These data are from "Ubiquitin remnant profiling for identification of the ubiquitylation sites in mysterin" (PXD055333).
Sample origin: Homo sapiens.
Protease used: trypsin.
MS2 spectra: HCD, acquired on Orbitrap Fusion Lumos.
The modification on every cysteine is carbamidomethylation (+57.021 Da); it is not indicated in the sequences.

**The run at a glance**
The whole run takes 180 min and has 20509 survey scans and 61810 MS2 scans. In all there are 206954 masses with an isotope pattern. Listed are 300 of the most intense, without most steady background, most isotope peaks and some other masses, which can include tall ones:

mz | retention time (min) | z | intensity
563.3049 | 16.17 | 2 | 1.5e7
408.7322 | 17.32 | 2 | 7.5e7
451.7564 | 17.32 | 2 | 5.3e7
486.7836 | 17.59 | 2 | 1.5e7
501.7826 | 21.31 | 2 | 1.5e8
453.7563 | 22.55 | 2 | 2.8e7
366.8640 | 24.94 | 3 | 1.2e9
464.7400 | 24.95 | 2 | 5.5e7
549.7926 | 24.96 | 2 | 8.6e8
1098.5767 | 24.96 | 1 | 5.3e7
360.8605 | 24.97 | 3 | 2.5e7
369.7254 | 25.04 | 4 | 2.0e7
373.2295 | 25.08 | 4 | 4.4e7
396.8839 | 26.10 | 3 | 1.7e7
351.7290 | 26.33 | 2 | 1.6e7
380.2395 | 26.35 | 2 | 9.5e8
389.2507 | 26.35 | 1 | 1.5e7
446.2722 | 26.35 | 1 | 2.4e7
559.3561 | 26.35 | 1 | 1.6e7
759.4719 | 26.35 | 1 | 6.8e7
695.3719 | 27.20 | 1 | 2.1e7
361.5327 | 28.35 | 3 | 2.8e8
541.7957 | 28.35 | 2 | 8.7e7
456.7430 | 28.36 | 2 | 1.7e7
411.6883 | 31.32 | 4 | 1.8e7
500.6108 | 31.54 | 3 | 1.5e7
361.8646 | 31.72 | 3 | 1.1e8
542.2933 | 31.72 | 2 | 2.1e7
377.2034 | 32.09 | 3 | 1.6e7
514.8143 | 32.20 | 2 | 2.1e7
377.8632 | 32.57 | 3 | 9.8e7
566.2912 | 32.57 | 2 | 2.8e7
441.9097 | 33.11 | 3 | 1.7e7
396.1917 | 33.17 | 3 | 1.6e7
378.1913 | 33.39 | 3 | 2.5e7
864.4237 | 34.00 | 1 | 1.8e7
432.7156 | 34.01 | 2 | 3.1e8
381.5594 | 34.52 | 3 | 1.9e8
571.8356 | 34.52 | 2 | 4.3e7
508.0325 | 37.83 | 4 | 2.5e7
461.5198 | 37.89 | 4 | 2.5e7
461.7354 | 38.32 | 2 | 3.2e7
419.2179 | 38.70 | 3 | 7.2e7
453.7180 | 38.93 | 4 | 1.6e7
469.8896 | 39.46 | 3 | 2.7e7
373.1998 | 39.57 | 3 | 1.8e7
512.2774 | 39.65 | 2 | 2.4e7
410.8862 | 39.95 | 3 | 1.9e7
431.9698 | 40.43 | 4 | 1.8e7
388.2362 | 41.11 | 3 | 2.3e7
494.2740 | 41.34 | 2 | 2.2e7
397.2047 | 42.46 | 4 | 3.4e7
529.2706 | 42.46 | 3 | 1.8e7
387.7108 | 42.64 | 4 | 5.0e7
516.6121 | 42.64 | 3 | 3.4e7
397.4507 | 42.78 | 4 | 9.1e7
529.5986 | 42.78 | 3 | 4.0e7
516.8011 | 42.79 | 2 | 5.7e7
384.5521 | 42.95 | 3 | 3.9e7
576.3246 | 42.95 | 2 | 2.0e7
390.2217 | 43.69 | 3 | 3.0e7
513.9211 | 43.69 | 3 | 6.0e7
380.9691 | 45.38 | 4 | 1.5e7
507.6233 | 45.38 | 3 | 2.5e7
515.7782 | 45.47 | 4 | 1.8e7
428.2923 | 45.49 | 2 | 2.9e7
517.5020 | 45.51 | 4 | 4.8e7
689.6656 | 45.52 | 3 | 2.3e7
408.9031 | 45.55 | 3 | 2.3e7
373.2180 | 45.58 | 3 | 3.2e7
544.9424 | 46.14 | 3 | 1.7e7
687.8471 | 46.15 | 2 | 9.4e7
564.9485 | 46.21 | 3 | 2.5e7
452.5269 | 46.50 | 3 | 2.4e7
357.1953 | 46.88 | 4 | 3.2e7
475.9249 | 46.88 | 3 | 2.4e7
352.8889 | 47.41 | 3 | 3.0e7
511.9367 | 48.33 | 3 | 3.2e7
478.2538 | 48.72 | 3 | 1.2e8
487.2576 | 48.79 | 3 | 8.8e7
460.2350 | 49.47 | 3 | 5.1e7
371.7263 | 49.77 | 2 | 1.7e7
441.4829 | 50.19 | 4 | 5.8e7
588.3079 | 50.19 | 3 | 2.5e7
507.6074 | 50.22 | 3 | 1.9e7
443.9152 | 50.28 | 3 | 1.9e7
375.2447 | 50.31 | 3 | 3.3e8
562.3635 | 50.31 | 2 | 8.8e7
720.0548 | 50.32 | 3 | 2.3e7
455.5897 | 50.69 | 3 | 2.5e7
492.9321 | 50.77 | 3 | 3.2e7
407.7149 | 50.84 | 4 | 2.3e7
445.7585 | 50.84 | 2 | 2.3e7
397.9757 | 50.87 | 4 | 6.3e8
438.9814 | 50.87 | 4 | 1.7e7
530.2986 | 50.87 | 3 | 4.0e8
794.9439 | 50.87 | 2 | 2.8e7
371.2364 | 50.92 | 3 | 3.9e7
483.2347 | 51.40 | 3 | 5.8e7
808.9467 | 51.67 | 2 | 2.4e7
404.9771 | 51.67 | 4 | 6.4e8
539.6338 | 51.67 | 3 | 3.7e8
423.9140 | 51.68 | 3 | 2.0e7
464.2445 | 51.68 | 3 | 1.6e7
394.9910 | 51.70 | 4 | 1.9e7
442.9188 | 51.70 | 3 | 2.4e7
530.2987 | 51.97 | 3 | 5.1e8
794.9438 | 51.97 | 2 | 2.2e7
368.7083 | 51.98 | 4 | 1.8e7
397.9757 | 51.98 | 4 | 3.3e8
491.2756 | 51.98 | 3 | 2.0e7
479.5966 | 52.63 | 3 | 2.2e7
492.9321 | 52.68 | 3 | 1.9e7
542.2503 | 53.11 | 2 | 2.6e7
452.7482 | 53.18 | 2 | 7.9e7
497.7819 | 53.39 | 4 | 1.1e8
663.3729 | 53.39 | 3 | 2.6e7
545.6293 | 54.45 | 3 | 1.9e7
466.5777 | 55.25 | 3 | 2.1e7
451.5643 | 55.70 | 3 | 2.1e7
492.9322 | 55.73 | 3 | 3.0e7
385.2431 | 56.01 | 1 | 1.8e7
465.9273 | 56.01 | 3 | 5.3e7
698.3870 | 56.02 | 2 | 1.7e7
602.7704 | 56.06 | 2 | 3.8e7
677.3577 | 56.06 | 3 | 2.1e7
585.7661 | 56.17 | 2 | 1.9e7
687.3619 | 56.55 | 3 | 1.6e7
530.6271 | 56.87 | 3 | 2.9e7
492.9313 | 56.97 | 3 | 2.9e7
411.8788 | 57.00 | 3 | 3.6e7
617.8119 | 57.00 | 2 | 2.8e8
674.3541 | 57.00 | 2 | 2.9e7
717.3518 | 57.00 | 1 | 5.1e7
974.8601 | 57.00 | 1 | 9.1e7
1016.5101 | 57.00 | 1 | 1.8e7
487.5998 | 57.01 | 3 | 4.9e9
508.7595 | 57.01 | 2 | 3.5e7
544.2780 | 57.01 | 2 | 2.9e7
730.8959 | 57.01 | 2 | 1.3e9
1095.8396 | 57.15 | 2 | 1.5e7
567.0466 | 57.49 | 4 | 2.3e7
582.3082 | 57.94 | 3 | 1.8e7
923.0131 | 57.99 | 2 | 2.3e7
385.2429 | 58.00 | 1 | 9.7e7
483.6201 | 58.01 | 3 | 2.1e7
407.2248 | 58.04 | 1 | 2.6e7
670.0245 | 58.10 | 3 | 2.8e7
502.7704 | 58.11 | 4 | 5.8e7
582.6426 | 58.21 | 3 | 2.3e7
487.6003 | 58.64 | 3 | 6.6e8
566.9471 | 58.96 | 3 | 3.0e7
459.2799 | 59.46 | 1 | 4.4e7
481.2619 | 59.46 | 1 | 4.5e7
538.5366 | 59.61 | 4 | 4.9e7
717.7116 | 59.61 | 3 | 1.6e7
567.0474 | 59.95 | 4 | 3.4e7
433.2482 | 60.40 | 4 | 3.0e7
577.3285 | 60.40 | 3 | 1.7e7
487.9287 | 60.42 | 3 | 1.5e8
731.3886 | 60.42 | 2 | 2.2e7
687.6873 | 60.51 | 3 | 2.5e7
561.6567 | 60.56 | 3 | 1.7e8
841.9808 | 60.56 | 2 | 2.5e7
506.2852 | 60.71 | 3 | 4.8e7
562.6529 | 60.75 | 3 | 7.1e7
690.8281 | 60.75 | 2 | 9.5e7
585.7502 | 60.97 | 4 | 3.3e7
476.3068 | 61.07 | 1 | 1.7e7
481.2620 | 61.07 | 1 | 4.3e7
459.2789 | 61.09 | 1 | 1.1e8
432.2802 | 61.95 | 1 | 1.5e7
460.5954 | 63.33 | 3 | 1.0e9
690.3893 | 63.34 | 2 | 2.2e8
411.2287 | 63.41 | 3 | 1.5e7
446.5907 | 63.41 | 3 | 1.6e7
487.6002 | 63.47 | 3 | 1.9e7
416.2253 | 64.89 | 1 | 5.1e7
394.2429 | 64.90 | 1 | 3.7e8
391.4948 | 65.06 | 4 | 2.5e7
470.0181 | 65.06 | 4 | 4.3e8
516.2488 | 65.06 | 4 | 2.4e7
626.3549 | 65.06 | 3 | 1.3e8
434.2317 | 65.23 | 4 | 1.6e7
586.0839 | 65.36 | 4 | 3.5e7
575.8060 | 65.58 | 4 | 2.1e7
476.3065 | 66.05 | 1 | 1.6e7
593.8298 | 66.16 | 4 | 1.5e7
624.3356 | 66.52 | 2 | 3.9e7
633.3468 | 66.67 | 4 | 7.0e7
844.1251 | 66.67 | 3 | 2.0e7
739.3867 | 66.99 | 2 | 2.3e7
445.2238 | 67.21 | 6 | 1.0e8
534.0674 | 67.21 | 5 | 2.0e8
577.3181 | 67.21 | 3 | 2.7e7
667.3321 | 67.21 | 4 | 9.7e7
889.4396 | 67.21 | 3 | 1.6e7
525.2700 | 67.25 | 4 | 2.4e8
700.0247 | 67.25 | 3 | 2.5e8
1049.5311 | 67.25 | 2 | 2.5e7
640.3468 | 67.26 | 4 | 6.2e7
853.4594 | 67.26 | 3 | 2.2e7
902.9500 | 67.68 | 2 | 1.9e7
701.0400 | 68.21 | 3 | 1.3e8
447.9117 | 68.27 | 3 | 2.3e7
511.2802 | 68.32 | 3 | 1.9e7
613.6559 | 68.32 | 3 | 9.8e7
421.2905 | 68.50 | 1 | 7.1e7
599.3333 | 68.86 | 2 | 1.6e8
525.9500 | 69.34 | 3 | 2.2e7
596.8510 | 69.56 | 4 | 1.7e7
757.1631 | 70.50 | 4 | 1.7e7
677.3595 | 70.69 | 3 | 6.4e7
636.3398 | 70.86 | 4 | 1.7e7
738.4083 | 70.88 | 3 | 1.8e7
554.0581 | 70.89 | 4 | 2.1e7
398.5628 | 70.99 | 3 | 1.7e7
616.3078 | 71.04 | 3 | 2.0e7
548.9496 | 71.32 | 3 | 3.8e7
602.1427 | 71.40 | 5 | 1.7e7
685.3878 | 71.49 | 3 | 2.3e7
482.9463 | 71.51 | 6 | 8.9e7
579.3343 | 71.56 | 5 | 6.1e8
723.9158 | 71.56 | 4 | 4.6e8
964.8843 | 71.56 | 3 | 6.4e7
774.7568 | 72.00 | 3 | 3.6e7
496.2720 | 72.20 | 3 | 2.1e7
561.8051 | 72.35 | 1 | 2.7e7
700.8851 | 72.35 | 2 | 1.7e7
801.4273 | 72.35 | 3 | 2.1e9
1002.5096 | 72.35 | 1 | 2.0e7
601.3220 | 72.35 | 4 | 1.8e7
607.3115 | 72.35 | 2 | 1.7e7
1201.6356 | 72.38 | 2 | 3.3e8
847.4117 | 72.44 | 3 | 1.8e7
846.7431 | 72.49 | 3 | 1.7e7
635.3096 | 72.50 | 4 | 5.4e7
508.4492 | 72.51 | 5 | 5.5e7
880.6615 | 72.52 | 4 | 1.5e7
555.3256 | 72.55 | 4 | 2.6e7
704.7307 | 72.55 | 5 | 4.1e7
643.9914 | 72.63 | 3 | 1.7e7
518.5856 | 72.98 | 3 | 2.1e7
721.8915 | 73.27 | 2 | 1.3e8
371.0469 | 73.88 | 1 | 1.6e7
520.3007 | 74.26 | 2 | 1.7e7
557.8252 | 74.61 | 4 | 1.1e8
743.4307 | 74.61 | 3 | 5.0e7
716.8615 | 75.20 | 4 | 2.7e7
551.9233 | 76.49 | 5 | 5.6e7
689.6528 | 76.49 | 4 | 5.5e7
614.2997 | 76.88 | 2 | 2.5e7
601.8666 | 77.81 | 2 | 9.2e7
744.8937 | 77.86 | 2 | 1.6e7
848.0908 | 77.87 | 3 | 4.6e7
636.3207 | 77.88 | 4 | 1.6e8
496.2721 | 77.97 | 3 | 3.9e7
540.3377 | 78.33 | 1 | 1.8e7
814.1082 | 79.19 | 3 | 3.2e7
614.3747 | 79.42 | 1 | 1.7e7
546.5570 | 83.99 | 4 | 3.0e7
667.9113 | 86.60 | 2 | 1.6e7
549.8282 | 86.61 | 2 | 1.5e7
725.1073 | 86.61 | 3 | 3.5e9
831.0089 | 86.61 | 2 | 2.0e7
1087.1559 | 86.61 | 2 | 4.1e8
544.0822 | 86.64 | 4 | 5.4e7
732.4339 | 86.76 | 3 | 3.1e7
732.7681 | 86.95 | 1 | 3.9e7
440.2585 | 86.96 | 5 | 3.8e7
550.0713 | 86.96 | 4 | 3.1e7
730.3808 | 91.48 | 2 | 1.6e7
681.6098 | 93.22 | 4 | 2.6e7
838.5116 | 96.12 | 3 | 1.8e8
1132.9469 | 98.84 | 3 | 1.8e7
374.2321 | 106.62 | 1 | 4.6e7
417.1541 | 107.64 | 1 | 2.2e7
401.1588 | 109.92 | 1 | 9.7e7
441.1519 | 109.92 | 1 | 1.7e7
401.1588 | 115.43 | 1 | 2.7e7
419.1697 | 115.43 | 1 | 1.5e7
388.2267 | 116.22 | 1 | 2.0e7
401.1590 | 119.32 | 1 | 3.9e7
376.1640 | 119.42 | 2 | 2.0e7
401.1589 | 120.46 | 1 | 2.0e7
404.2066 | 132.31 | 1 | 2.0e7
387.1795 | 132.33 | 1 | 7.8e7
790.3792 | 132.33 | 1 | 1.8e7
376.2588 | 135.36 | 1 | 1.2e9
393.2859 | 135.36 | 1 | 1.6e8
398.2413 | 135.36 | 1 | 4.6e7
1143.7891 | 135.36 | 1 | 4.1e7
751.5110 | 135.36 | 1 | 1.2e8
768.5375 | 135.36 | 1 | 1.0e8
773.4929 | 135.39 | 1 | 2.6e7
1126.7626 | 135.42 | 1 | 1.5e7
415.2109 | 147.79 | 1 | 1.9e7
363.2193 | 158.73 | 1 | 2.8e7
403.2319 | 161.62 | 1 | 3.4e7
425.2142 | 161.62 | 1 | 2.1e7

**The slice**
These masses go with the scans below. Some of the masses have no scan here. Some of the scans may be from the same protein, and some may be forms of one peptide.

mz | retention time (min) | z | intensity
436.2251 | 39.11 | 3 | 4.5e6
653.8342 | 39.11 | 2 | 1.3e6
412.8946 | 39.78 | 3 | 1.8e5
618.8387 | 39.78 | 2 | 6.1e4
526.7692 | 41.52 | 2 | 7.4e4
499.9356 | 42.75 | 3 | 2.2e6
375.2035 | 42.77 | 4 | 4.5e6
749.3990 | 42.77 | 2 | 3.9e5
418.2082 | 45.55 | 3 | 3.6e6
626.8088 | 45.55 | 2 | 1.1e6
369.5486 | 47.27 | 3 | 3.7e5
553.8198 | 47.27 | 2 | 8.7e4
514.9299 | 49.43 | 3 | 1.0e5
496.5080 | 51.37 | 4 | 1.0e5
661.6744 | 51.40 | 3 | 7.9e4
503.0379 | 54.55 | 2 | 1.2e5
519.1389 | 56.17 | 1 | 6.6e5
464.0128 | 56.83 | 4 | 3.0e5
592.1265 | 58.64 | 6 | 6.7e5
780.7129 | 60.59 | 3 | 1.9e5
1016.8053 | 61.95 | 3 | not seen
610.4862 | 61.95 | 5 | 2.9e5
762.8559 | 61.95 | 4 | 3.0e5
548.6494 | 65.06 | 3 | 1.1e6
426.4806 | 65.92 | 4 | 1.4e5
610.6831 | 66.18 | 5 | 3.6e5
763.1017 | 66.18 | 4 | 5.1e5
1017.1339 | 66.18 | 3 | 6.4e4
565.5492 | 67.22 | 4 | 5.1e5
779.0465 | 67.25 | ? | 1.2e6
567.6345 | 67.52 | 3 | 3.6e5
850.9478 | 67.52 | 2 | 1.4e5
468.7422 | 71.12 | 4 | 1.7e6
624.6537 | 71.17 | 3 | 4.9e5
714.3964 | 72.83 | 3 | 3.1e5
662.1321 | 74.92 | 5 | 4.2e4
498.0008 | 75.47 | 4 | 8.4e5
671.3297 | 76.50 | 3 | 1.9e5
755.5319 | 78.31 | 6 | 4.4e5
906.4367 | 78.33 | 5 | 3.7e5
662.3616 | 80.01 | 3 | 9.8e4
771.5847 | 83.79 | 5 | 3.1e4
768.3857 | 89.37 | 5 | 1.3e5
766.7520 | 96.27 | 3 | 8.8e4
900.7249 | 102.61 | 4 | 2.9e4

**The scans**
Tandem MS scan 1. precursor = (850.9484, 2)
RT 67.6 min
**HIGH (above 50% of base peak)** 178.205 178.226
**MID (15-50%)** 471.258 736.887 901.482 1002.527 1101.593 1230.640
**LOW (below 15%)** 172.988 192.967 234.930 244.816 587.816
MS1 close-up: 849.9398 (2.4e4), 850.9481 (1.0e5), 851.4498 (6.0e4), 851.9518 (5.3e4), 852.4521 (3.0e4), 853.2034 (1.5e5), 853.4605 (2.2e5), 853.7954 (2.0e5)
Fragment matches: y8 at 901.482; y9 +T at 1002.527; y10 +V at 1101.593; y11 +E at 1230.640; y12(2+) +K[+114.0429] at 736.887; b3 +DLK[+114.0429] at 471.258
Rank 1: DLK[+114.0429]EVTPEGLQMVK - fairly confident, 90%
Source protein: Bifunctional phosphoribosylaminoimidazole carboxylase/phosphoribosylaminoimidazole succinocarboxamide synthetase (PAICS, P22234)

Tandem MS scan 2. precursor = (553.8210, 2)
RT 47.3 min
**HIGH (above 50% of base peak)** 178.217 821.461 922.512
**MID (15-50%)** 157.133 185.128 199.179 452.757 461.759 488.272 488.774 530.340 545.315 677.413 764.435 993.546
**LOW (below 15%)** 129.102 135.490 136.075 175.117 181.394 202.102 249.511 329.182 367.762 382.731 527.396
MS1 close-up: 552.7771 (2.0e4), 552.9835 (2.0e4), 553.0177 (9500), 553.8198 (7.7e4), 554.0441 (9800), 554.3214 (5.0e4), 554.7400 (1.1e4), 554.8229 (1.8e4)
Fragment matches: y1 +R at 175.117; y3 +LK[+114.0429] at 530.340; y4 +F at 677.413; y5 +S at 764.435; y6 +G at 821.461; y7 +T at 922.512; y7(2+) at 461.759; y8 +A at 993.546; b2 +IA at 185.128; y7-H2O(2+) at 452.757; y8-H2O(2+) at 488.272; a2 at 157.133; y8-H2O(2+) M+1 at 488.774
Rank 1: IATGSFLK[+114.0429]R - confident, 99%
Source protein: Bifunctional phosphoribosylaminoimidazole carboxylase/phosphoribosylaminoimidazole succinocarboxamide synthetase (PAICS, P22234)

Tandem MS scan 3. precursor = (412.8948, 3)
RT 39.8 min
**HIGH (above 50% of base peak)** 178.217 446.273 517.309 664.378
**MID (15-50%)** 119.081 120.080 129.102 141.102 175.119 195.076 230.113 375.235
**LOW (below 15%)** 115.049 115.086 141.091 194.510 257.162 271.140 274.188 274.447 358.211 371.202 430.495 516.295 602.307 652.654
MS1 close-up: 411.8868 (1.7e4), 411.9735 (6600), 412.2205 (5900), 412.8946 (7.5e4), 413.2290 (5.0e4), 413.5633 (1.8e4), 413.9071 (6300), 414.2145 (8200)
Fragment matches: y1 +R at 175.119; y2 +V at 274.188; y3 +T at 375.235; y4 +A at 446.273; y5 +A at 517.309; y6 +F at 664.378; b2 +TQ at 230.113; y2-NH3 at 257.162; y3-NH3 at 358.211; imm(F) at 120.080
Rank 1: TQTK[+114.0429]FAATVR - confident, 99%
Source protein: Signal transducer and activator of transcription 5B (STAT5B, P51692) (or a close relative)

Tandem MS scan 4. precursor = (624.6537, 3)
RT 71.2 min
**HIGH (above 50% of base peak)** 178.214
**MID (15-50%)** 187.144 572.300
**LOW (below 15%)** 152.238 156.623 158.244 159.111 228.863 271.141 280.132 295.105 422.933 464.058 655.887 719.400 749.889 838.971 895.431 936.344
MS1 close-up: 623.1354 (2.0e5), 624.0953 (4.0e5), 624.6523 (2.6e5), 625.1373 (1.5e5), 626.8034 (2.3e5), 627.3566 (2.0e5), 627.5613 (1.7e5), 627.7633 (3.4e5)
Fragment matches: y5 at 572.300; y7 +WH at 895.431; y12(2+) at 749.889
Rank 1: MK[+114.0429]FITEIWHPNVDK - tentative, 60%
Source protein: Ubiquitin-conjugating enzyme E2 G1 (UBE2G1, P62253), if the peptide is right

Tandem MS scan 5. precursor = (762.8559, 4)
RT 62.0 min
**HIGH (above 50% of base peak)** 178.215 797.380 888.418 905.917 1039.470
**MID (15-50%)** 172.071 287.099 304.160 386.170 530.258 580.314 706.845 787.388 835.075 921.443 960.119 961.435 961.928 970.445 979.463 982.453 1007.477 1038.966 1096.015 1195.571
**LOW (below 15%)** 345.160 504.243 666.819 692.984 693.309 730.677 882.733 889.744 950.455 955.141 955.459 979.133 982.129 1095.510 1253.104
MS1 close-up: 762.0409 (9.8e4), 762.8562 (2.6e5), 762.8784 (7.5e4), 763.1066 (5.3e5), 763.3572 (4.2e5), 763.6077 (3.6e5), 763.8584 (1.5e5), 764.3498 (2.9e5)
Fragment matches: y2 +ER at 304.160; y4 +PE at 530.258; y6 +EK at 787.388; y7 +Y at 950.455; y8 +G at 1007.477; y8(2+) at 504.243; y10(2+) +K[+114.0429]Y at 706.845; y14(2+) at 905.917; y15(2+) +E at 970.445; y16(2+) +H at 1038.966; y16(3+) at 692.984; y17(2+) +L at 1095.510; y17(3+) at 730.677; y19(2+) +SI at 1195.571; y19(3+) at 797.380; y20(3+) +I at 835.075; y21(3+) +C at 888.418; y22(3+) +V at 921.443; b2 +NG at 172.071; b3 +D at 287.099; b4 +V at 386.170; y15-H2O(2+) at 961.435; y15-NH3(2+) at 961.928; b9-NH3 at 955.459; y16(2+) M+1 at 1039.470; y17(2+) M+1 at 1096.015
Rank 1: NGDVCISILHEPGEDK[+114.0429]YGYEKPEER - confident, 99%
Source protein: Ubiquitin-conjugating enzyme E2 G1 (UBE2G1, P62253)

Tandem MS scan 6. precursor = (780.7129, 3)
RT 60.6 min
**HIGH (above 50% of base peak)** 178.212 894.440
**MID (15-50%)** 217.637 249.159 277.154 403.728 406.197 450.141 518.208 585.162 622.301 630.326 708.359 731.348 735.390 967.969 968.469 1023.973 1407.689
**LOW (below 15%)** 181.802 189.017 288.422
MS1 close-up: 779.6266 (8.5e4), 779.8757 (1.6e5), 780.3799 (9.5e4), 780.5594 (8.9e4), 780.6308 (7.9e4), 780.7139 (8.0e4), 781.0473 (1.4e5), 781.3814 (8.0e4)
Fragment matches: y14(2+) at 894.440; y15(2+) +F at 967.969; b2 +IY at 277.154; b3 +E at 406.197; y16-NH3(2+) at 1023.973; a2 at 249.159; y15(2+) M+1 at 968.469
Rank 1: IYEFPETDDEEENKLVK[+114.0429]K - doubtful, 30%; alternatively IYEFPETDDEEENK[+114.0429]LVKK - doubtful, 25%
Source protein: Septin-7 (SEPTIN7, Q16181), if the peptide is right

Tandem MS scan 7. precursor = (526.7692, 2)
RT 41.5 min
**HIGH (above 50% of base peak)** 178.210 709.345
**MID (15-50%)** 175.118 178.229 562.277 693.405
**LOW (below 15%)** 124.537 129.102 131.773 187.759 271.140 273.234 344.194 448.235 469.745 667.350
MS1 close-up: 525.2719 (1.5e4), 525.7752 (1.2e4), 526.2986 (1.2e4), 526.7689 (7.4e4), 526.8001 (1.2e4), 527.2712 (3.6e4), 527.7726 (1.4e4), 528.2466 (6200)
Fragment matches: y1 +R at 175.118; y3 +LC at 448.235; y4 +N at 562.277; y5 +F at 709.345; b2 +TK[+114.0429] at 344.194
Rank 1: TK[+114.0429]FNLCR - confident, 99%
Source protein: Sodium-coupled neutral amino acid symporter 1 (SLC38A1, Q9H2H9)

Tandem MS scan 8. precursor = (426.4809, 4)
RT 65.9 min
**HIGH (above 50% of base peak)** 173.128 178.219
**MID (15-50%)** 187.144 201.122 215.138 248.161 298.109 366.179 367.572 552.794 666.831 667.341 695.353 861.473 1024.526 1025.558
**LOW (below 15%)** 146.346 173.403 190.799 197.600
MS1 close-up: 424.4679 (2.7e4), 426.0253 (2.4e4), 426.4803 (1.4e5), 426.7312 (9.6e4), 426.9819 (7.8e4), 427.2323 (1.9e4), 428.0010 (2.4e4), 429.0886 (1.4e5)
Fragment matches: y2 +TK at 248.161; y6 at 861.473; y7 +Y at 1024.526; y10(2+) +DLH at 695.353; b2 +LT at 215.138; y5-NH3(2+) at 366.179; a2 at 187.144
Rank 1: LTVDLHYLEK[+114.0429]ETK - fairly confident, 90%
Source protein: HAUS augmin-like complex subunit 6 (HAUS6, Q7Z4H7)

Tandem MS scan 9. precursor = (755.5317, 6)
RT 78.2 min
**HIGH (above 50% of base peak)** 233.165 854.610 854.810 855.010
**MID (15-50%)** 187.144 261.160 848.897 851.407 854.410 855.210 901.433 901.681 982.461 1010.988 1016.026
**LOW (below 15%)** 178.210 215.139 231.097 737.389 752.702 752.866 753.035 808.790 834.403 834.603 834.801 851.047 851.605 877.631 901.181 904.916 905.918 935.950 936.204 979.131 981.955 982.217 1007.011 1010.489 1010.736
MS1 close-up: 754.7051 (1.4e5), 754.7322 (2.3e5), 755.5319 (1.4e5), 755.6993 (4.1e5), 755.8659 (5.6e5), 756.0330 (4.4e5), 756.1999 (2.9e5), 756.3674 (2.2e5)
Fragment matches: y14(2+) at 848.897; y16(2+) +HE at 981.955; b2 +FI at 261.160; y15-NH3(2+) at 904.916; a2 at 233.165; parent-NH3(6+) at 752.702; parent-NH3(6+) M+1 at 752.866; parent-NH3(6+) M+2 at 753.035; y16(2+) M+1 at 982.461
Rank 1: FITEIWHPNVDK[+114.0429]NGDVCISILHEPGEDKYGYEKPEER - tentative, 40%; alternatively FITEIWHPNVDKNGDVCISILHEPGEDKYGYEK[+114.0429]PEER - doubtful, 20%
Source protein: Ubiquitin-conjugating enzyme E2 G1 (UBE2G1, P62253), if the peptide is right

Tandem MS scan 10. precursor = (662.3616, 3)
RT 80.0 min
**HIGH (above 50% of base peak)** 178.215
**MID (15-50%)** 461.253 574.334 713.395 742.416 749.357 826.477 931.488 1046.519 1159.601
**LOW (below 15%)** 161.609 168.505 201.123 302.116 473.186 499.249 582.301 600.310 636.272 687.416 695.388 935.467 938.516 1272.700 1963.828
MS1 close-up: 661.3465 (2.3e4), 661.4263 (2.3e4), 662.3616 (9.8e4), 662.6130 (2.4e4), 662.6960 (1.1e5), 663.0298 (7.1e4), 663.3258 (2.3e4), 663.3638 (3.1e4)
Fragment matches: y3 +QWK at 461.253; y4 +I at 574.334; y5 +L at 687.416; y7 +DE at 931.488; y8 +D at 1046.519; y9 +L at 1159.601; y10 +I at 1272.700; b4 at 600.310; b5 +I at 713.395; b6 +I at 826.477; b4-H2O at 582.301; b5-H2O at 695.388; LDDE internal at 473.186
Rank 1: K[+114.0429]QQTIILDDELIQWK - confident, 99%
Source protein: Signal transducer and activator of transcription 5B (STAT5B, P51692) (or a close relative)

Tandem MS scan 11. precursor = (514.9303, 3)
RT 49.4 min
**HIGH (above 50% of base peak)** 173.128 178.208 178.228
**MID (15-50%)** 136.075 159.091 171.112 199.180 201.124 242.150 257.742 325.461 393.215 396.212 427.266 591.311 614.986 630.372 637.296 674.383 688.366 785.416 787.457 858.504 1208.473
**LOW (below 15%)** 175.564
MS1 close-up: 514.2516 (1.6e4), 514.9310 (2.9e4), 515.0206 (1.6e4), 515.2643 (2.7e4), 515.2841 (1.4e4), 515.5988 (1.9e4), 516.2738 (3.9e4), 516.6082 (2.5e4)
Fragment matches: y5 at 591.311; y6 +P at 688.366; y7 +P at 785.416; y7(2+) at 393.215; b2 +SL at 201.124; a2 at 173.128
Rank 1: SLDAK[+114.0429]EPPSDLTR - fairly confident, 90%
Source protein: HAUS augmin-like complex subunit 6 (HAUS6, Q7Z4H7)

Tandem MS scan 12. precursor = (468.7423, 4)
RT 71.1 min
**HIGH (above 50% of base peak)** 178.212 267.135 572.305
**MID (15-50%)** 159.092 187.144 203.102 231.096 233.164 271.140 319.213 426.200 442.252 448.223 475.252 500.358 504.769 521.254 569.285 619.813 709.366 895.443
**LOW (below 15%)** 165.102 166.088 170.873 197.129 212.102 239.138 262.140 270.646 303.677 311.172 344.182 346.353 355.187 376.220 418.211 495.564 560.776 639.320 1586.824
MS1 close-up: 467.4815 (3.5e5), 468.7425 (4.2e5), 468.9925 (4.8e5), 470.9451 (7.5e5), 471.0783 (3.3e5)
Fragment matches: y2 +DK at 262.140; y4 +NV at 475.252; y5 +P at 572.305; y6 +H at 709.366; y6(2+) at 355.187; y7 +W at 895.443; y7(2+) at 448.223; y8(2+) +I at 504.769; y9(2+) +E at 569.285; y10(2+) +T at 619.813; b3 +MK[+114.0429]F at 521.254; y3-NH3 at 344.182; y9-NH3(2+) at 560.776; TE-CO internal at 203.102; PN internal at 212.102; TE internal at 231.096; PNV internal at 311.172; PNVD internal at 426.200; imm(W) at 159.092
Rank 1: MK[+114.0429]FITEIWHPNVDK - confident, 99%
Source protein: Ubiquitin-conjugating enzyme E2 G1 (UBE2G1, P62253)

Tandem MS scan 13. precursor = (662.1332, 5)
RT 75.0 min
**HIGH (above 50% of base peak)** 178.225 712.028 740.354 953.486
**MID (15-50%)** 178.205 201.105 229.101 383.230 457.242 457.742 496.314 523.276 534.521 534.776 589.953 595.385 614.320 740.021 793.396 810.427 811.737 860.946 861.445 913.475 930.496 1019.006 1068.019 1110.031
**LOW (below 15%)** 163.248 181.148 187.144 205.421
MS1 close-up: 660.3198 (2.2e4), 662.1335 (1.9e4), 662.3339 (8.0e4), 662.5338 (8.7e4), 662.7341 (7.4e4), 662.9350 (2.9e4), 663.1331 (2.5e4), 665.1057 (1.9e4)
Fragment matches: y4 at 523.276; y12(2+) at 810.427; y13(2+) +T at 860.946; y15(2+) +GQ at 953.486; y16(2+) +M at 1019.006; y17(3+) +P at 712.028; b4 at 383.230; b5 +I at 496.314; b6 +V at 595.385; b9 +YGD at 930.496; y13(2+) M+1 at 861.445
Rank 1: TPALIVYGDQDPMGQTSFEHLK[+114.0429]QLPNHR - fairly confident, 90%
Source protein: Putative protein-lysine deacylase ABHD14B (ABHD14B, Q96IU4)

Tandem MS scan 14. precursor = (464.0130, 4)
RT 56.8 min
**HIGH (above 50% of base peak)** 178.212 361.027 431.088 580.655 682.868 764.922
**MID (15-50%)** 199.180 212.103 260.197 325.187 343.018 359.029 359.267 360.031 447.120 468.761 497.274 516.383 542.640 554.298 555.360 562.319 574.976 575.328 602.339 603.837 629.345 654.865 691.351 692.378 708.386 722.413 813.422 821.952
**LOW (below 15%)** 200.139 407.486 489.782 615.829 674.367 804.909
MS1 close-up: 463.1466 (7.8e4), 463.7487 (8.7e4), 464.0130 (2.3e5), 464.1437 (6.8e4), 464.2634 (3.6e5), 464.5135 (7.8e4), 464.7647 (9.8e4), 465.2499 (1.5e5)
Fragment matches: y2 +LK at 260.197; y3 +V at 359.267; y6 +FSE at 722.413; y9(2+) +HEK[+114.0429] at 615.829; y11(2+) +GK at 708.386; y12(2+) +L at 764.922; y13(2+) +N at 821.952; y14(3+) +P at 580.655; b3 +LPN at 325.187; b11-H2O(2+) at 674.367
Rank 1: LPNLGKHEK[+114.0429]FSEVLK - leaning, 65%; alternatively LPNLGK[+114.0429]HEKFSEVLK - doubtful, 30%
Source protein: Creatine kinase B-type (CKB, P12277)

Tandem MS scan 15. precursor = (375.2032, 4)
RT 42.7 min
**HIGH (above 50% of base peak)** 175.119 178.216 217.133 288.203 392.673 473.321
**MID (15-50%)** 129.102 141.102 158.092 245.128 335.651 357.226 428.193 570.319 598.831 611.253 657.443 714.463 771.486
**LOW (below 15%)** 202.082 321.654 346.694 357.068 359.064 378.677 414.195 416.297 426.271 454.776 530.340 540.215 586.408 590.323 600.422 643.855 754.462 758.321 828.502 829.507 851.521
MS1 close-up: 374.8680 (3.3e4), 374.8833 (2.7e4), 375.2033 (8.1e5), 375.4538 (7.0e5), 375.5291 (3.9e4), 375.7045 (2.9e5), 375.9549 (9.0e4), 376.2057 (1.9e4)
Fragment matches: y1 +R at 175.119; y2 +L at 288.203; y3 +K[+114.0429] at 530.340; y5 +AL at 714.463; y6 +N at 828.502; b2 +PF at 245.128; b6(2+) at 335.651; b7(2+) +N at 392.673; b8(2+) +A at 428.193; y1-NH3 at 158.092; a2 at 217.133; SN internal at 202.082; y6 M+1 at 829.507
Rank 1: PFSNSHNALK[+114.0429]LR - confident, 99%
Source protein: Creatine kinase B-type (CKB, P12277)

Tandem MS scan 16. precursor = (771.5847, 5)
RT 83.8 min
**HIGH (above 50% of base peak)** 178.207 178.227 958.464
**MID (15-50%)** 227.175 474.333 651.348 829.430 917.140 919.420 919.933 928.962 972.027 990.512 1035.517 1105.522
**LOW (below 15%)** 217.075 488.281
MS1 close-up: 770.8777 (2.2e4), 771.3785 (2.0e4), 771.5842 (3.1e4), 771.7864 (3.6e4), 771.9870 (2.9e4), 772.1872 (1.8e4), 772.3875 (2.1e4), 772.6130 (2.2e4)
Fragment matches: y4 at 488.281; y5 +Y at 651.348; y8 +PEL at 990.512; y23(3+) at 917.140; b7 at 829.430; b8 +E at 958.464; b9 +F at 1105.522
Rank 1: LRFPAEDEFPDLSAHNNHM[+15.9949]AK[+114.0429]VLTPELYAELR - tentative, 60%
Source protein: Creatine kinase B-type (CKB, P12277), if the peptide is right

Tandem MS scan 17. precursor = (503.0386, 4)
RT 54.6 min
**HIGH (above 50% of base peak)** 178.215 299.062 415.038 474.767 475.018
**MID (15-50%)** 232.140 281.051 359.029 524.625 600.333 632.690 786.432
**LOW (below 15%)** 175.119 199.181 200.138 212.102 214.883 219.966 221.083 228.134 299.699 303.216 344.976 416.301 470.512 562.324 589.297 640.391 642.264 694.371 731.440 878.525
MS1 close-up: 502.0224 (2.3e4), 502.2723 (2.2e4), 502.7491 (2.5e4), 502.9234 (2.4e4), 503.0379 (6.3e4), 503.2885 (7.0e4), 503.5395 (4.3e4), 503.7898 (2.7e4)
Fragment matches: y1 +R at 175.119; y2 +K at 303.216; y3 +L at 416.301; y6 +SEV at 731.440; y7 +F at 878.525; y12(2+) at 786.432; y12(3+) at 524.625; y13(3+) +L at 562.324; y14(3+) +N at 600.333; y15(3+) +P at 632.690; y15(4+) at 474.767; y3-NH3(2+) at 200.138; y15(4+) M+1 at 475.018
Rank 1: LPNLGK[+114.0429]HEKFSEVLKR - leaning, 70%; alternatively LPNLGKHEK[+114.0429]FSEVLKR - doubtful, 30%
Source protein: Creatine kinase B-type (CKB, P12277)

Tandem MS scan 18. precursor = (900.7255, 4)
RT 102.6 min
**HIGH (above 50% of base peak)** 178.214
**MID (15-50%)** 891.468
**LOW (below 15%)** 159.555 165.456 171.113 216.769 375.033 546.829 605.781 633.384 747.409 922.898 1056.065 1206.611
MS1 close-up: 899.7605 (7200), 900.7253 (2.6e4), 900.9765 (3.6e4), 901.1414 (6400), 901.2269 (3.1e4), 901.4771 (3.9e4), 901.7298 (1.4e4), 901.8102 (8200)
Fragment matches: y6 at 747.409; y8 +GS at 891.468; y11 +DSL at 1206.611; b2 +AV at 171.113
Rank 1: AVLSDSPQLSEGKEIK[+114.0429]LEELIDSLGSNPFLTR - doubtful, 30%; alternatively AVLSDSPQLSEGK[+114.0429]EIKLEELIDSLGSNPFLTR - doubtful, 30%
Source protein: HAUS augmin-like complex subunit 6 (HAUS6, Q7Z4H7), if the peptide is right

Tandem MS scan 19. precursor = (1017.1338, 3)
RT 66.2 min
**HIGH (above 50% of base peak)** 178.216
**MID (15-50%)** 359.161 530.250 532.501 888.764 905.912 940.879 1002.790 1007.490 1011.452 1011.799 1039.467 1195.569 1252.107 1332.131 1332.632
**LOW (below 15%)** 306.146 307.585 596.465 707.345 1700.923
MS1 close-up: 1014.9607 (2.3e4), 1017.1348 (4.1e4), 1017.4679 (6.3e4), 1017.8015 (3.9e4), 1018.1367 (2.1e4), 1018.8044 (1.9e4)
Relative to scan 5, the neutral mass is about 0.99 Da heavier. Shared peaks include that scan's y4, y8, y14(2+) and y19(2+).
Fragment matches: y4 at 530.250; y8 at 1007.490; y14(2+) at 905.912; y19(2+) at 1195.569; y20(2+) +I at 1252.107; y21(2+) +C at 1332.131; parent-NH3(3+) at 1011.452; y21(2+) M+1 at 1332.632
Rank 1: N[+0.9840]GDVCISILHEPGEDK[+114.0429]YGYEKPEER - fairly confident, 90%
Source protein: Ubiquitin-conjugating enzyme E2 G1 (UBE2G1, P62253)

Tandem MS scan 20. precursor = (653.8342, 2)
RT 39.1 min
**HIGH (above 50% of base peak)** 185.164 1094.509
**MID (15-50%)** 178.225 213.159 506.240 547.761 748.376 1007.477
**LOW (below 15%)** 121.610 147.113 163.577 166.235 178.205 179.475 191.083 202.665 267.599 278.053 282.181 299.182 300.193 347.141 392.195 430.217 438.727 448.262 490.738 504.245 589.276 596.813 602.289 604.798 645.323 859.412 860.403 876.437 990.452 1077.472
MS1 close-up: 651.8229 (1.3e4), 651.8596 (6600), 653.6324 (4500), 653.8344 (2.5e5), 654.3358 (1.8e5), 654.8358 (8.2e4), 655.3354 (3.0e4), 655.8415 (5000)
Fragment matches: y1 +K at 147.113; y3 +NM at 392.195; y5 +GG at 506.240; y6 +K[+114.0429] at 748.376; y7 +Q at 876.437; y7(2+) at 438.727; y8 +M at 1007.477; y8(2+) at 504.245; y9 +S at 1094.509; y9(2+) at 547.761; b2 +VI at 213.159; b3 +S at 300.193; y7-NH3 at 859.412; y8-NH3 at 990.452; y9-NH3 at 1077.472; b3-H2O at 282.181; a2 at 185.164; parent-NH3(2+) at 645.323; SMQ internal at 347.141; SMQK[+114.0429] internal at 589.276
Rank 1: VISMQK[+114.0429]GGNMK - confident, 99%
Source protein: Creatine kinase B-type (CKB, P12277)

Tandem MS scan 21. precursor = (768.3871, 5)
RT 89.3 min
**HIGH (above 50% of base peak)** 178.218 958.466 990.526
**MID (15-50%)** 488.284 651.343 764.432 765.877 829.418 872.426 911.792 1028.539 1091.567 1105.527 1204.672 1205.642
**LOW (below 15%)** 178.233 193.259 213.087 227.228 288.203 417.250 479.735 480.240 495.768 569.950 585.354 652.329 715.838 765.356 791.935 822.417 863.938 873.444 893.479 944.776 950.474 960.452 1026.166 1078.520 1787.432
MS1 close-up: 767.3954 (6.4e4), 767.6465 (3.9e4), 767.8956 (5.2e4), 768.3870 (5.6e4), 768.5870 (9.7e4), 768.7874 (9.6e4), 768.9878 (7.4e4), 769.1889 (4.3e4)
Fragment matches: y2 +LR at 288.203; y3 +E at 417.250; y4 +A at 488.284; y5 +Y at 651.343; y6 +L at 764.432; y7 +E at 893.479; y8 +P at 990.526; y8(2+) at 495.768; y9 +T at 1091.567; y10 +L at 1204.672; y23(3+) at 911.792; b5 at 585.354; b7 +ED at 829.418; b8 +E at 958.466; b8(2+) at 479.735; b9 +F at 1105.527; b12(2+) +PDL at 715.838; PD internal at 213.087; b8(2+) M+1 at 480.240
Rank 1: LRFPAEDEFPDLSAHNNHMAK[+114.0429]VLTPELYAELR - fairly confident, 90%
Source protein: Creatine kinase B-type (CKB, P12277)

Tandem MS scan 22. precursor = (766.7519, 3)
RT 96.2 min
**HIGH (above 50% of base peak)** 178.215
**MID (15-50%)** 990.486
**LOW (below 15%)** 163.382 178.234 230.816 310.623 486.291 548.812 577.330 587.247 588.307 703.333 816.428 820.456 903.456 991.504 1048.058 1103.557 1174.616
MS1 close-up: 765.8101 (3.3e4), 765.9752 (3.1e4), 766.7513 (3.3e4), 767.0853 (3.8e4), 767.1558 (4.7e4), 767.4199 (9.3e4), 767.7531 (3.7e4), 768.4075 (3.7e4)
Fragment matches: y6 at 588.307; y7 +D at 703.333; y8 +L at 816.428; y9 +S at 903.456; y10 +S at 990.486; y11 +L at 1103.557; y12 +A at 1174.616
Rank 1: RAIEK[+114.0429]LAVEALSSLDGDLAGR - fairly confident, 90%
Source protein: Creatine kinase B-type (CKB, P12277)

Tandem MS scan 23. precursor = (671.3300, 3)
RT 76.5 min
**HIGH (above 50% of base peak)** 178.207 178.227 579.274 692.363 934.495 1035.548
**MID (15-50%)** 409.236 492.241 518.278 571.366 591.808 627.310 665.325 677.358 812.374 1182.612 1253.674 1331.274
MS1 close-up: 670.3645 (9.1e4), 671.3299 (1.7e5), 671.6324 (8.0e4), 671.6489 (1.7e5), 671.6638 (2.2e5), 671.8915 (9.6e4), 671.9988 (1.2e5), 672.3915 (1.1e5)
Fragment matches: y4 at 492.241; y5 +S at 579.274; y6 +L at 692.363; y7 +K[+114.0429] at 934.495; y8 +T at 1035.548; y8(2+) at 518.278; y9 +F at 1182.612; y9(2+) at 591.808; b7-H2O at 812.374; parent-H2O(3+) at 665.325
Rank 1: QDLECLAFTK[+114.0429]LSETSR - fairly confident, 90%
Source protein: HAUS augmin-like complex subunit 6 (HAUS6, Q7Z4H7)

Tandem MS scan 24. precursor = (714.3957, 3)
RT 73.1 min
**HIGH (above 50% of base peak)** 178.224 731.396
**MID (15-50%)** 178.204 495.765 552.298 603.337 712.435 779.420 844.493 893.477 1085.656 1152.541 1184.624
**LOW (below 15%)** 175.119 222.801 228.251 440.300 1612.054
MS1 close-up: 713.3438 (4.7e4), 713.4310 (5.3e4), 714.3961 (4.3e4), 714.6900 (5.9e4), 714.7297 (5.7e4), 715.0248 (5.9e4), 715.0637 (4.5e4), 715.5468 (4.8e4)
Fragment matches: y1 +R at 175.119; y3 +WK[+114.0429] at 603.337; y4 +Q at 731.396; y5 +I at 844.493; b6 at 712.435; b10 at 1184.624
Rank 1: KQQTIILDDELIQWK[+114.0429]R - fairly confident, 90%
Source protein: Signal transducer and activator of transcription 5B (STAT5B, P51692) (or a close relative)

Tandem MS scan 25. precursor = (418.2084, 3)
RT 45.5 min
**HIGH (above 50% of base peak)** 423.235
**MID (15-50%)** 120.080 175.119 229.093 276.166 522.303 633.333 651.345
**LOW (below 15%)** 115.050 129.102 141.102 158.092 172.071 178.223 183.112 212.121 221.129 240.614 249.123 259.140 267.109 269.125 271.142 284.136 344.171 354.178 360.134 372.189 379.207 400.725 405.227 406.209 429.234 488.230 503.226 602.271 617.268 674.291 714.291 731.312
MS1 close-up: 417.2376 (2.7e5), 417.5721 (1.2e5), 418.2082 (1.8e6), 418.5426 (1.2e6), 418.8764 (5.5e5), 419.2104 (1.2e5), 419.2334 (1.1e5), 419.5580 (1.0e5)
Fragment matches: y1 +R at 175.119; y2 +T at 276.166; y3 +F at 423.235; y3(2+) at 212.121; y4 +V at 522.303; y5 +E at 651.345; b2 +GG at 115.050; b3 +N at 229.093; b4 +M at 360.134; b5 +K[+114.0429] at 602.271; b6 +E at 731.312; y1-NH3 at 158.092; y2-NH3 at 259.140; y3-H2O at 405.227; y3-NH3 at 406.209; y5-H2O at 633.333; b6-NH3 at 714.291; GN internal at 172.071; FT-CO internal at 221.129; FT internal at 249.123; K[+114.0429]E-H2O internal at 354.178; K[+114.0429]E internal at 372.189; NMK[+114.0429] internal at 488.230; MK[+114.0429]E internal at 503.226; NMK[+114.0429]E internal at 617.268; imm(F) at 120.080
Rank 1: GGNMK[+114.0429]EVFTR - confident, 99%
Source protein: Creatine kinase B-type (CKB, P12277)

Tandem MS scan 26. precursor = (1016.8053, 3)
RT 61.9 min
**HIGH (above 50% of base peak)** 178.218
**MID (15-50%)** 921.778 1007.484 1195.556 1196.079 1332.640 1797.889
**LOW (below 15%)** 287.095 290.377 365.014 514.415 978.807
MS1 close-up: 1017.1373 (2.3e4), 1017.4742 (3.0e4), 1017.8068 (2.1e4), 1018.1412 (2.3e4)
The same neutral mass as scan 5, in a different charge state and at about the same time. The peaks in common include that scan's b3, y8 and y19(2+).
Fragment matches: y8 at 1007.484; y19(2+) at 1195.556; b3 +NGD at 287.095
Rank 1: NGDVCISILHEPGEDK[+114.0429]YGYEKPEER - tentative, 55%
Source protein: Ubiquitin-conjugating enzyme E2 G1 (UBE2G1, P62253), if the peptide is right

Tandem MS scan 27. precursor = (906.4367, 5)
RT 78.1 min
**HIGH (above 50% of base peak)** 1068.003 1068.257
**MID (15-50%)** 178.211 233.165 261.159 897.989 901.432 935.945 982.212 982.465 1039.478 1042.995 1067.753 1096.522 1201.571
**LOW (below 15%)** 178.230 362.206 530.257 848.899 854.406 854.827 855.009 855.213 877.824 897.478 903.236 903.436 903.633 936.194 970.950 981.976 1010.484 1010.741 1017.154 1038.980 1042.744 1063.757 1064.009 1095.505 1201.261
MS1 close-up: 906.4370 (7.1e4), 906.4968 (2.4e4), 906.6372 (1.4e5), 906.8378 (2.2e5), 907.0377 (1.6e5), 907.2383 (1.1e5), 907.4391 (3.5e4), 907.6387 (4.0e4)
Against scan 5, the neutral mass is about 1479.75 Da heavier. Shared peaks include that scan's y4, y16(2+) and y17(2+).
Fragment matches: y4 at 530.257; y6 +EK[+114.0429] at 901.432; y16(2+) at 1038.980; y17(2+) +L at 1095.505; y35(5+) at 854.406; b2 +FI at 261.159; b3 +T at 362.206; b27(3+) at 1039.478; a2 at 233.165
Rank 1: FITEIWHPNVDKNGDVCISILHEPGEDKYGYEK[+114.0429]PEER - tentative, 50%
Source protein: Ubiquitin-conjugating enzyme E2 G1 (UBE2G1, P62253), if the peptide is right

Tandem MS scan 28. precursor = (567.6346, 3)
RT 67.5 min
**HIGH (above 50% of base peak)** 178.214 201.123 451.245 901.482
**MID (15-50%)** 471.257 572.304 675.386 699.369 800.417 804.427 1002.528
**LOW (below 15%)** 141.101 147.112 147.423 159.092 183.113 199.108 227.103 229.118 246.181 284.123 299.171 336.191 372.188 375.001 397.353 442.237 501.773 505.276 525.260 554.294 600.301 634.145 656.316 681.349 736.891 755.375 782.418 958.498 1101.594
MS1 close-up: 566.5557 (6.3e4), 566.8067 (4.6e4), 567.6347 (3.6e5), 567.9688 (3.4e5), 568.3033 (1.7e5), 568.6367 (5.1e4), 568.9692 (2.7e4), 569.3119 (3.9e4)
Same neutral mass as scan 1, in a different charge state and at about the same time. Shared peaks include that scan's b3, y8, y9, y10 and y12(2+).
Fragment matches: y1 +K at 147.112; y2 +V at 246.181; y4 +QM at 505.276; y6 +GL at 675.386; y7 +E at 804.427; y8 +P at 901.482; y8(2+) at 451.245; y9 +T at 1002.528; y9(2+) at 501.773; y10 +V at 1101.594; y12(2+) +K[+114.0429]E at 736.891; b2 +DL at 229.118; b3 +K[+114.0429] at 471.257; b4 +E at 600.301; b5 +V at 699.369; b6 +T at 800.417; y8-H2O(2+) at 442.237; b5-H2O at 681.349; a2 at 201.123; a4 at 572.304; TP internal at 199.108; PE internal at 227.103; PEG internal at 284.123; GLQ internal at 299.171; K[+114.0429]E internal at 372.188
Rank 1: DLK[+114.0429]EVTPEGLQMVK - confident, 99%
Source protein: Bifunctional phosphoribosylaminoimidazole carboxylase/phosphoribosylaminoimidazole succinocarboxamide synthetase (PAICS, P22234)

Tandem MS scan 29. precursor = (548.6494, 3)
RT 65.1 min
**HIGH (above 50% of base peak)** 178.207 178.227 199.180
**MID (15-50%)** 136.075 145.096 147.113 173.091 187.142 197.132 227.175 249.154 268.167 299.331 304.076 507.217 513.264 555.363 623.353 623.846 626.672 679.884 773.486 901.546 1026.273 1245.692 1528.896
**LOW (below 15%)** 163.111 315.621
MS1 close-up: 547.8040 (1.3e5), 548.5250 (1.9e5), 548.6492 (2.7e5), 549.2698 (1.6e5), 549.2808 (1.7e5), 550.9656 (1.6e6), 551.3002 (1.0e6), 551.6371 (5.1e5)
Fragment matches: y1 +K at 147.113; y3(2+) +LL at 187.142; y6 +AK[+114.0429]S at 773.486; y7 +Q at 901.546; y10 +SEQ at 1245.692; y10(2+) at 623.353; y11(2+) +I at 679.884; b2 +AT at 173.091; b3-H2O at 268.167; a2 at 145.096
Rank 1: ATIISEQQAK[+114.0429]SLLK - fairly confident, 95%
Source protein: Signal transducer and activator of transcription 5B (STAT5B, P51692) (or a close relative)

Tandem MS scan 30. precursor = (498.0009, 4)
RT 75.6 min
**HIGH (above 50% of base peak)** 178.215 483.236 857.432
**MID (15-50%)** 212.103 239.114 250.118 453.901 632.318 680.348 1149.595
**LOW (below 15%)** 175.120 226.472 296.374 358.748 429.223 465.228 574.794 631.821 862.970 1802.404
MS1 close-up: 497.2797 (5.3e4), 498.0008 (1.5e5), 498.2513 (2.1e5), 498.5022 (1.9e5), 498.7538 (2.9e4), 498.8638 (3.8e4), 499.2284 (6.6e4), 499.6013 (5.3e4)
Fragment matches: no ion series assigned
Rank 1: unidentified

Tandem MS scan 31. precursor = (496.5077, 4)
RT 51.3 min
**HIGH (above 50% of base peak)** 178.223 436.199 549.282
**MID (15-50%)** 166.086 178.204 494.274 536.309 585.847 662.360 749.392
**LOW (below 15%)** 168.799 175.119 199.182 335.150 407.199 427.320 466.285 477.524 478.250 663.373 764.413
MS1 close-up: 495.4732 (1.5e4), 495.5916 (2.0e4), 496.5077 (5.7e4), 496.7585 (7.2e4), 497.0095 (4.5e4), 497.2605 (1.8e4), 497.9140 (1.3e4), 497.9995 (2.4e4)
Fragment matches: y1 +R at 175.119; y2 +C at 335.150; y3 +T at 436.199; y4 +I at 549.282; y6 +SI at 749.392; b5 at 494.274; b7 +PA at 662.360
Rank 1: AATHIPAAGDSK[+114.0429]SIITCR - fairly confident, 90%
Source protein: Band 4.1-like protein 5 (EPB41L5, Q9HCM4)

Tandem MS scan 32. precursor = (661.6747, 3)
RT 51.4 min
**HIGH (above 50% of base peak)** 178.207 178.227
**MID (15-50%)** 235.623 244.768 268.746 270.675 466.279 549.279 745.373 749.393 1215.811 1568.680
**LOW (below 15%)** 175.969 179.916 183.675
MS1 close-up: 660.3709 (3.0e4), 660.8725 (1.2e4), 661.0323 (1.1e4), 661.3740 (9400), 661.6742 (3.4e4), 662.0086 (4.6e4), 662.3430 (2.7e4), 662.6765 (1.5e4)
Fragment matches: y4 at 549.279; y6 +SI at 749.393; y13(2+) at 745.373
Rank 1: AATHIPAAGDSK[+114.0429]SIITCR - tentative, 60%
Source protein: Band 4.1-like protein 5 (EPB41L5, Q9HCM4), if the peptide is right

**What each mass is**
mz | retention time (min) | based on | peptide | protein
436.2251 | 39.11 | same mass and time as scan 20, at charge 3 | VISMQK[+114.0429]GGNMK | CKB
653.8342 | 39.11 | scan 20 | VISMQK[+114.0429]GGNMK | CKB
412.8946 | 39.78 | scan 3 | TQTK[+114.0429]FAATVR | STAT5B (or a close relative)
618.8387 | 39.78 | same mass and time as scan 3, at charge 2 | TQTK[+114.0429]FAATVR | STAT5B (or a close relative)
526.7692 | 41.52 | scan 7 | TK[+114.0429]FNLCR | SLC38A1
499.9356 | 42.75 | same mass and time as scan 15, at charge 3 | PFSNSHNALK[+114.0429]LR | CKB
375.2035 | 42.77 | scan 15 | PFSNSHNALK[+114.0429]LR | CKB
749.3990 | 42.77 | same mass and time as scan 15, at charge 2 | PFSNSHNALK[+114.0429]LR | CKB
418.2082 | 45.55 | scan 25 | GGNMK[+114.0429]EVFTR | CKB
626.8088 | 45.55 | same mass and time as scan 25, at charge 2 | GGNMK[+114.0429]EVFTR | CKB
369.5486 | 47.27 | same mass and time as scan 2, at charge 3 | IATGSFLK[+114.0429]R | PAICS
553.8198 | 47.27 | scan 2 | IATGSFLK[+114.0429]R | PAICS
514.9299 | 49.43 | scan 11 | SLDAK[+114.0429]EPPSDLTR | HAUS6
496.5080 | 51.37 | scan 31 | AATHIPAAGDSK[+114.0429]SIITCR | EPB41L5
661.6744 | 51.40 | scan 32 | AATHIPAAGDSK[+114.0429]SIITCR (uncertain) | EPB41L5, if the peptide is right
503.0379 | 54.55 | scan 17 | LPNLGK[+114.0429]HEKFSEVLKR (site uncertain) | CKB
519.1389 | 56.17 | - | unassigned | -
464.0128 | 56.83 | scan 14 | LPNLGKHEK[+114.0429]FSEVLK (site uncertain) | CKB
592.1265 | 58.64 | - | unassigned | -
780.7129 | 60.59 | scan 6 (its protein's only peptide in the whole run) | IYEFPETDDEEENKLVK[+114.0429]K (only a guess) | SEPTIN7, if the peptide is right (rests on one peptide)
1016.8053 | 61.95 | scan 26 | NGDVCISILHEPGEDK[+114.0429]YGYEKPEER (uncertain) | UBE2G1, if the peptide is right
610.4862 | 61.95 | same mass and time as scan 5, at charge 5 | NGDVCISILHEPGEDK[+114.0429]YGYEKPEER | UBE2G1
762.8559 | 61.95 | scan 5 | NGDVCISILHEPGEDK[+114.0429]YGYEKPEER | UBE2G1
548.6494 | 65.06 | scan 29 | ATIISEQQAK[+114.0429]SLLK | STAT5B (or a close relative)
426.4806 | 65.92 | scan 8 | LTVDLHYLEK[+114.0429]ETK | HAUS6
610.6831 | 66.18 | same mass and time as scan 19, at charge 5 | N[+0.9840]GDVCISILHEPGEDK[+114.0429]YGYEKPEER | UBE2G1
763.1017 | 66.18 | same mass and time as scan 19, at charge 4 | N[+0.9840]GDVCISILHEPGEDK[+114.0429]YGYEKPEER | UBE2G1
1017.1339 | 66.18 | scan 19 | N[+0.9840]GDVCISILHEPGEDK[+114.0429]YGYEKPEER | UBE2G1
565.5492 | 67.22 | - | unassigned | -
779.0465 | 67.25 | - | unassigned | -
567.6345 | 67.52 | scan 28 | DLK[+114.0429]EVTPEGLQMVK | PAICS
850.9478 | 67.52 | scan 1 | DLK[+114.0429]EVTPEGLQMVK | PAICS
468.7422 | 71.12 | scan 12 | MK[+114.0429]FITEIWHPNVDK | UBE2G1
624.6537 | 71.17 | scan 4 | MK[+114.0429]FITEIWHPNVDK (uncertain) | UBE2G1, if the peptide is right
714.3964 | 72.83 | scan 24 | KQQTIILDDELIQWK[+114.0429]R | STAT5B (or a close relative)
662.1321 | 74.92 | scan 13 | TPALIVYGDQDPMGQTSFEHLK[+114.0429]QLPNHR | ABHD14B
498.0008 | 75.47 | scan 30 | unassigned | -
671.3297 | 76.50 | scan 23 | QDLECLAFTK[+114.0429]LSETSR | HAUS6
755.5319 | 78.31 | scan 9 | FITEIWHPNVDK[+114.0429]NGDVCISILHEPGEDKYGYEKPEER (only a guess) | UBE2G1, if the peptide is right
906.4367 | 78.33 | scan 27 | FITEIWHPNVDKNGDVCISILHEPGEDKYGYEK[+114.0429]PEER (uncertain) | UBE2G1, if the peptide is right
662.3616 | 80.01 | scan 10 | K[+114.0429]QQTIILDDELIQWK | STAT5B (or a close relative)
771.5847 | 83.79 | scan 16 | LRFPAEDEFPDLSAHNNHM[+15.9949]AK[+114.0429]VLTPELYAELR (uncertain) | CKB, if the peptide is right
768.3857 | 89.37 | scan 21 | LRFPAEDEFPDLSAHNNHMAK[+114.0429]VLTPELYAELR | CKB
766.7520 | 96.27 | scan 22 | RAIEK[+114.0429]LAVEALSSLDGDLAGR | CKB
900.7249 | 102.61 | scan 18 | AVLSDSPQLSEGKEIK[+114.0429]LEELIDSLGSNPFLTR (only a guess) | HAUS6, if the peptide is right

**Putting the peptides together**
- Scans 1, 2 and 28: 2 peptides of Bifunctional phosphoribosylaminoimidazole carboxylase/phosphoribosylaminoimidazole succinocarboxamide synthetase (PAICS, P22234). These scans cover residues 103-111 and 233-246 of its 425 residues.
- Scans 3, 10, 24 and 29: 4 peptides of Signal transducer and activator of transcription 5B (STAT5B, P51692). These scans cover residues 242-257, 344-353 and 371-384 of its 787 residues. Each could also come from a close relative.
- Scans 5, 12 and 19: 2 peptides of Ubiquitin-conjugating enzyme E2 G1 (UBE2G1, P62253). These scans cover residues 72-110 of its 170 residues. Scans 4, 9, 26 and 27 may belong here too.
- Scans 8, 11 and 23: 3 peptides of HAUS augmin-like complex subunit 6 (HAUS6, Q7Z4H7). These scans cover residues 330-342, 695-710 and 943-955 of its 955 residues. Scan 18 may belong here too.
- Scans 14, 15, 17, 20, 21, 22 and 25: 7 peptides of Creatine kinase B-type (CKB, P12277). These scans cover residues 2-43, 152-172, 237-252 and 299-314 of its 381 residues. Scan 16 may belong here too.